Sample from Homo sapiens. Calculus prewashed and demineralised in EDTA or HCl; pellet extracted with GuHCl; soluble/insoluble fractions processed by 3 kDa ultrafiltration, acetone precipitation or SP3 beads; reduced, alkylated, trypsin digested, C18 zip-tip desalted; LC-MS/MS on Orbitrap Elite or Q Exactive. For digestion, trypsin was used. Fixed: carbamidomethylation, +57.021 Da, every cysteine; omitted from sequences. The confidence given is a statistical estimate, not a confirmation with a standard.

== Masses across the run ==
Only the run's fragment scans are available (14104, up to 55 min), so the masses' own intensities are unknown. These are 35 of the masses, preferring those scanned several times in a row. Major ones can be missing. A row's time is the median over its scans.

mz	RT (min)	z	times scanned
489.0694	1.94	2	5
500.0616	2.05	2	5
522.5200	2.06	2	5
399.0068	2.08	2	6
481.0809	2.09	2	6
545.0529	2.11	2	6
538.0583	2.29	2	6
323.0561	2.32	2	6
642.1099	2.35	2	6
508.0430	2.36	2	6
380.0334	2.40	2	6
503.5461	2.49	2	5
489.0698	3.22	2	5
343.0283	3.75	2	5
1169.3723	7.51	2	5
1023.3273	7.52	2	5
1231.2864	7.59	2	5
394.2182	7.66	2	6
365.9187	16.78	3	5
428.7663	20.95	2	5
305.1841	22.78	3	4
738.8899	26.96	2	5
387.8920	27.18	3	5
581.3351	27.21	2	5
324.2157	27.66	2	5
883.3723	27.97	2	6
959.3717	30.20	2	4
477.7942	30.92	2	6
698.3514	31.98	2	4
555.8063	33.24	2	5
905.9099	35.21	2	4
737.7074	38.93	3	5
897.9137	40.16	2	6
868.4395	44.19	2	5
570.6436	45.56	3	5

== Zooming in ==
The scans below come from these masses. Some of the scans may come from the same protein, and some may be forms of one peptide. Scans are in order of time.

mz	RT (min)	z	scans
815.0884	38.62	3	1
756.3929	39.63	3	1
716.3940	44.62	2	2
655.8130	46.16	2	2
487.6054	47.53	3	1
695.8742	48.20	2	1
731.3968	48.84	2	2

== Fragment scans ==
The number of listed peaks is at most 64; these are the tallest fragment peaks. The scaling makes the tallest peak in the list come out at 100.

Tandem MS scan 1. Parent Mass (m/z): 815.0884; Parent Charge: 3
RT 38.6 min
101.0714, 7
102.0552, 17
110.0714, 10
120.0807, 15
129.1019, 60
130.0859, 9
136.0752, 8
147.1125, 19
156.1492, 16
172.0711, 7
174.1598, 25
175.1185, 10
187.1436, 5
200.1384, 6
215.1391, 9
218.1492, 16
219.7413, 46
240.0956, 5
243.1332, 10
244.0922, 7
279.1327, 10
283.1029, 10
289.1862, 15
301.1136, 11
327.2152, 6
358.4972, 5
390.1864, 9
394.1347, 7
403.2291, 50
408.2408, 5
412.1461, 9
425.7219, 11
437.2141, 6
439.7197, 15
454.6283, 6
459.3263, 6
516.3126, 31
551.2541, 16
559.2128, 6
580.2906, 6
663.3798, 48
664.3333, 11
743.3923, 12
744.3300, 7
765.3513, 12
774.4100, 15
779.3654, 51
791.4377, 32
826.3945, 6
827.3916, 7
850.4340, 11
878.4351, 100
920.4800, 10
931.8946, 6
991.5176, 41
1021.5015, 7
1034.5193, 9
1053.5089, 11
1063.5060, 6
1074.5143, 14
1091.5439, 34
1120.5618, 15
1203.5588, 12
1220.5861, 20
Plausible peptides:
1) NGEEIHVVLDTPPDPALDEVRK - 0.90
Source protein: Phosphatidylinositol 4,5-bisphosphate 3-kinase catalytic subunit gamma isoform (PIK3CG, P48736)
Assignments: 102.0552 (E immonium), 110.0714 (H immonium), 129.1019 (y1-H2O), 130.0859 (y1-NH3), 147.1125 (y1), 172.0711 (b2), 283.1029 (b3-H2O), 301.1136 (b3), 390.1864 (b7(2+)), 412.1461 (b4-H2O), 439.7197 (b8(2+)), 774.4100 (y14-H2O(2+)), 779.3654 (b7), 850.4340 (a8), 878.4351 (b8), 991.5176 (b9)

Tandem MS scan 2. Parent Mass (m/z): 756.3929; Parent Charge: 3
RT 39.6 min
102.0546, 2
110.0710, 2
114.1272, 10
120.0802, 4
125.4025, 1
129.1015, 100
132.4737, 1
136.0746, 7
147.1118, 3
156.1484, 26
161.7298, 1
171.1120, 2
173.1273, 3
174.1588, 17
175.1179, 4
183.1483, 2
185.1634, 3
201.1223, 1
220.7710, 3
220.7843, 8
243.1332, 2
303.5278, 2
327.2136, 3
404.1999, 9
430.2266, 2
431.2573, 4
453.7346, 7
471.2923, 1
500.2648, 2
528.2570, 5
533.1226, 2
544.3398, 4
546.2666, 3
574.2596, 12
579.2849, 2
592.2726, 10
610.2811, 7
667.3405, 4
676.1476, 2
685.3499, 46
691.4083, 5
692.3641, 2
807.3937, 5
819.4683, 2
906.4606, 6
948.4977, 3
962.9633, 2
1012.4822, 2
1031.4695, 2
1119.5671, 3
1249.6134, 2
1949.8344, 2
Plausible peptides: none found

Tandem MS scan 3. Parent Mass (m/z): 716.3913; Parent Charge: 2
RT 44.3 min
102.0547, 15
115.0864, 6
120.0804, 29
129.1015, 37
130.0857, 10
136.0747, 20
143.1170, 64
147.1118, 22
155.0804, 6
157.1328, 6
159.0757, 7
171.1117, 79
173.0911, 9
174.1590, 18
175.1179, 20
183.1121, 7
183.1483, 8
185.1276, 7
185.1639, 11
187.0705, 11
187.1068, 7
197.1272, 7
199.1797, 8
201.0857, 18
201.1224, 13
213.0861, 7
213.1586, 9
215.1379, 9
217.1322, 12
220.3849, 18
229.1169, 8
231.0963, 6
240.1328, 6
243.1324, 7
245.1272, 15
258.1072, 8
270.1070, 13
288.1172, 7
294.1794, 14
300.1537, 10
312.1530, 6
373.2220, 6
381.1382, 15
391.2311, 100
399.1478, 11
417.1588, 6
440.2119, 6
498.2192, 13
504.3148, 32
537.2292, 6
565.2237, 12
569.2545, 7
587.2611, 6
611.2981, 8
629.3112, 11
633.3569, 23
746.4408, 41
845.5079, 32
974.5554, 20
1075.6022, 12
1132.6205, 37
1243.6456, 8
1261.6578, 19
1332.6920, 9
Plausible peptides:
1) VAEGTQ[Deamidated]VLELPFK - 0.99
Source protein: Antithrombin-III (SERPINC1, P01008)
Assignments: 102.0547 (E immonium), 120.0804 (F immonium), 129.1015 (y1-H2O), 130.0857 (y1-NH3), 143.1170 (a2), 147.1118 (y1), 159.0757 (int GT), 171.1117 (b2), 173.0911 (int AE-CO), 185.1639 (int VL-CO), 187.0705 (int EG), 201.0857 (int AE), 201.1224 (int Q[Deamidated]V-CO), 213.0861 (int TQ[Deamidated]-H2O), 213.1586 (int VL), 215.1379 (int LE-CO), 217.1322 (int PF-CO), 229.1169 (int Q[Deamidated]V), 231.0963 (int TQ[Deamidated]), 243.1324 (int LE), 245.1272 (int PF), 258.1072 (int AEG), 270.1070 (int EGT-H2O), 288.1172 (int EGT), 294.1794 (y2), 300.1537 (b3), 373.2220 (y3-H2O), 391.2311 (y3), 417.1588 (int EGTQ[Deamidated]), 440.2119 (b5-H2O), 504.3148 (y4), 569.2545 (b6-H2O), 587.2611 (b6), 633.3569 (y5), 746.4408 (y6), 845.5079 (y7), 974.5554 (y8), 1075.6022 (y9), 1132.6205 (y10), 1243.6456 (y11-H2O), 1261.6578 (y11), 1332.6920 (y12)

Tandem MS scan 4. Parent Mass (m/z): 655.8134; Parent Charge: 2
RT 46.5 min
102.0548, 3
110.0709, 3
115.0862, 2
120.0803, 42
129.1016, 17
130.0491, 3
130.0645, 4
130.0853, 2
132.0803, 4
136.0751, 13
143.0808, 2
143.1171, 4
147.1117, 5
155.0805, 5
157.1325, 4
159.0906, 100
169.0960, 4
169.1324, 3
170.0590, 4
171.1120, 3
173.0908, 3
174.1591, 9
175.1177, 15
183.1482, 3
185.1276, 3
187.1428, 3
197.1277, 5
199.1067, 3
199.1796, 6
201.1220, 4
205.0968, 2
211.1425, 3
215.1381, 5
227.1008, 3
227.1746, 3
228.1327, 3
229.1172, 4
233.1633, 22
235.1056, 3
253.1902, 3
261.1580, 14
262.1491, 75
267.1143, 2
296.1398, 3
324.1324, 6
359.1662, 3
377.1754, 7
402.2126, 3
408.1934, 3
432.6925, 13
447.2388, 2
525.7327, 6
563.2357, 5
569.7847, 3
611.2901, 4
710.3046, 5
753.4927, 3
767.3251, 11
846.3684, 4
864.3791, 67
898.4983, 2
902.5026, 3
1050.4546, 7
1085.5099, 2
Plausible peptides:
1) FLWPGFGEN[Deamidated]SR - 0.99
Source protein: Phosphoenolpyruvate carboxykinase, cytosolic [GTP] (PCK1, P35558)
Assignments: 102.0548 (E immonium), 120.0803 (F immonium), 155.0805 (int PG), 159.0906 (W immonium), 175.1177 (y1), 205.0968 (int GF), 233.1633 (a2), 261.1580 (b2), 262.1491 (y2), 359.1662 (y3-H2O), 377.1754 (y3), 432.6925 (y8(2+)), 447.2388 (b3), 525.7327 (y9(2+)), 563.2357 (y5), 710.3046 (y6), 767.3251 (y7), 846.3684 (y8-H2O), 864.3791 (y8), 1050.4546 (y9)

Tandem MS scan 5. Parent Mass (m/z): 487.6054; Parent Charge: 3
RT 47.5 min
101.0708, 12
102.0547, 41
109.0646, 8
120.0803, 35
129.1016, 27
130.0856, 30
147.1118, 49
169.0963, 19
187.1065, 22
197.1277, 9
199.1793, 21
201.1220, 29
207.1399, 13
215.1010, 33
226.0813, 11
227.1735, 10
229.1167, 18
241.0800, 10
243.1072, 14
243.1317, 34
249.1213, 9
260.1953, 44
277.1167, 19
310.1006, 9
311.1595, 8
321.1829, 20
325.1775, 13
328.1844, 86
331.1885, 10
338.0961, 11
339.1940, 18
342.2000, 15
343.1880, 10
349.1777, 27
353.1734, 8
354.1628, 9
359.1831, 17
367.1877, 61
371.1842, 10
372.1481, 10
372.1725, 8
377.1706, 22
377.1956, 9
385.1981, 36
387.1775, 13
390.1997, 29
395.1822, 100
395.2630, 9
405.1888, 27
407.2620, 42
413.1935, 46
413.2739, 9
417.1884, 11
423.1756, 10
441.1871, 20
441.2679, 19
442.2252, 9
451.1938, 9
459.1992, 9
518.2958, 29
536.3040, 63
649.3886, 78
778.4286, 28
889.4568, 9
Plausible peptides:
1) VDLLNQEIEFLK - 0.99
Source protein: Keratin, type II cytoskeletal 2 epidermal (KRT2, P35908) (or a close relative), a common contaminant
Assignments: 101.0708 (Q immonium), 102.0547 (E immonium), 120.0803 (F immonium), 129.1016 (y1-H2O), 130.0856 (y1-NH3), 147.1118 (y1), 187.1065 (a2), 215.1010 (b2), 260.1953 (y2), 328.1844 (b3), 342.2000 (int DLL), 354.1628 (int EIE-H2O), 372.1481 (int NQE), 372.1725 (int EIE), 390.1997 (int IEF), 407.2620 (y3), 413.2739 (a4), 441.2679 (b4), 518.2958 (y4-H2O), 536.3040 (y4), 649.3886 (y5), 778.4286 (y6), 889.4568 (y7-NH3)

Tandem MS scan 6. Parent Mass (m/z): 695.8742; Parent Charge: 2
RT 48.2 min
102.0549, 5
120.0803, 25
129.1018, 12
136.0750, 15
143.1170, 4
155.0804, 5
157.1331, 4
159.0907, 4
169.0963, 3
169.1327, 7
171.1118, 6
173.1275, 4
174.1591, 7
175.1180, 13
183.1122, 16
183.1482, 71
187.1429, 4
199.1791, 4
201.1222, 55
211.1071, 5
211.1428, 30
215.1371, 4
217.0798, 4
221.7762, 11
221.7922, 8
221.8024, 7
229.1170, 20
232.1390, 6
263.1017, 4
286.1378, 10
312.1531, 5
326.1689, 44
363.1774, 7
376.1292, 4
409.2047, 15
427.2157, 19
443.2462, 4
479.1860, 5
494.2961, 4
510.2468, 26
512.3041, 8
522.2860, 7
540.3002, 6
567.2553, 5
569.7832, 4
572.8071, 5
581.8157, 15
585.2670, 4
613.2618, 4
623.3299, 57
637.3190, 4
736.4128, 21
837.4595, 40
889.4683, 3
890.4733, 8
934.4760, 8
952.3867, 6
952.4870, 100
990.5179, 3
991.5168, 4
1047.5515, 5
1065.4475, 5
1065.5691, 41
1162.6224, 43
Plausible peptides:
1) EVPLN[Deamidated]TIIFMGR - 0.99
Source protein: Antithrombin-III (SERPINC1, P01008)
Assignments: 102.0549 (a1), 120.0803 (F immonium), 175.1180 (y1), 183.1482 (int PL-CO), 187.1429 (int TI-CO), 201.1222 (a2), 211.1071 (b2-H2O), 211.1428 (int PL), 215.1371 (int TI), 217.0798 (int N[Deamidated]T), 229.1170 (b2), 232.1390 (y2), 326.1689 (b3), 363.1774 (y3), 427.2157 (int PLN[Deamidated]T), 443.2462 (int LN[Deamidated]TI), 510.2468 (y4), 540.3002 (int PLN[Deamidated]TI), 572.8071 (y10-H2O(2+)), 581.8157 (y10(2+)), 623.3299 (y5), 637.3190 (b6-H2O), 736.4128 (y6), 837.4595 (y7), 934.4760 (y8-H2O), 952.4870 (y8), 1047.5515 (y9-H2O), 1065.5691 (y9), 1162.6224 (y10)

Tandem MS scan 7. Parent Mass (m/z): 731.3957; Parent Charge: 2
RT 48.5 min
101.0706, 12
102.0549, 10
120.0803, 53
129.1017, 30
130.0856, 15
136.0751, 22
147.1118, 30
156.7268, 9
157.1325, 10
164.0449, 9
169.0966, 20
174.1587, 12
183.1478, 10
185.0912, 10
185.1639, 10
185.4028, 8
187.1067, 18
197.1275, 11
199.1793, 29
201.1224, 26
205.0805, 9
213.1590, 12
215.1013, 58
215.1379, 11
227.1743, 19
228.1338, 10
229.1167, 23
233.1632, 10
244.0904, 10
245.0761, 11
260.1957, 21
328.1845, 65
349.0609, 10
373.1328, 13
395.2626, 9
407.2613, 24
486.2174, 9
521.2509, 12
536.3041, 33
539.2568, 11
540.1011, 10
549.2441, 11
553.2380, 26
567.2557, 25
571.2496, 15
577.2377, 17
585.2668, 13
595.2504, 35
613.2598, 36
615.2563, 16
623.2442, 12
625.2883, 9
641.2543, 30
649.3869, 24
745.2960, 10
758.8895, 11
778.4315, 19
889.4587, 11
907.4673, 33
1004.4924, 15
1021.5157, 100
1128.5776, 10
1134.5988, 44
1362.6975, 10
Compared with scan 5, the neutral mass is about 0.98 Da heavier. Shared peaks include that scan's b2, b3, y1, y2, y3, y4, y5 and y6.
Plausible peptides:
1) VDLLNQ[Deamidated]EIEFLK - 0.98
Source protein: Keratin, type II cytoskeletal 2 epidermal (KRT2, P35908) (or a close relative), a common contaminant
Assignments: 102.0549 (E immonium), 120.0803 (F immonium), 129.1017 (y1-H2O), 130.0856 (y1-NH3), 147.1118 (y1), 187.1067 (a2), 199.1793 (int LL-CO), 201.1224 (int DL-CO), 215.1013 (b2), 227.1743 (int LL), 228.1338 (int LN), 229.1167 (int DL), 244.0904 (int NQ[Deamidated]), 260.1957 (y2), 328.1845 (b3), 373.1328 (int NQ[Deamidated]E), 407.2613 (y3), 486.2174 (int LNQ[Deamidated]E), 536.3041 (y4), 649.3869 (y5), 778.4315 (y6), 889.4587 (y7-H2O), 907.4673 (y7), 1004.4924 (y8-NH3), 1021.5157 (y8), 1134.5988 (y9), 1362.6975 (y11)

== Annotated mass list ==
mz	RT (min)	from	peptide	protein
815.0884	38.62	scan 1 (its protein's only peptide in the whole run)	NGEEIHVVLDTPPDPALDEVRK	PIK3CG (rests on one peptide)
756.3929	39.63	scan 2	unlabelled	-
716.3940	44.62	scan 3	VAEGTQ[Deamidated]VLELPFK	SERPINC1
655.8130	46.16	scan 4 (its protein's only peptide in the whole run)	FLWPGFGEN[Deamidated]SR	PCK1 (rests on one peptide)
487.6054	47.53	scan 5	VDLLNQEIEFLK	KRT2 (or a close relative), a contaminant
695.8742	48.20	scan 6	EVPLN[Deamidated]TIIFMGR	SERPINC1
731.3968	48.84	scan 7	VDLLNQ[Deamidated]EIEFLK	KRT2 (or a close relative), a contaminant

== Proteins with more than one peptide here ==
- Scans 3 and 6: 2 peptides of Antithrombin-III (SERPINC1, P01008). These scans cover residues 295-307 and 446-457 of its 464 residues.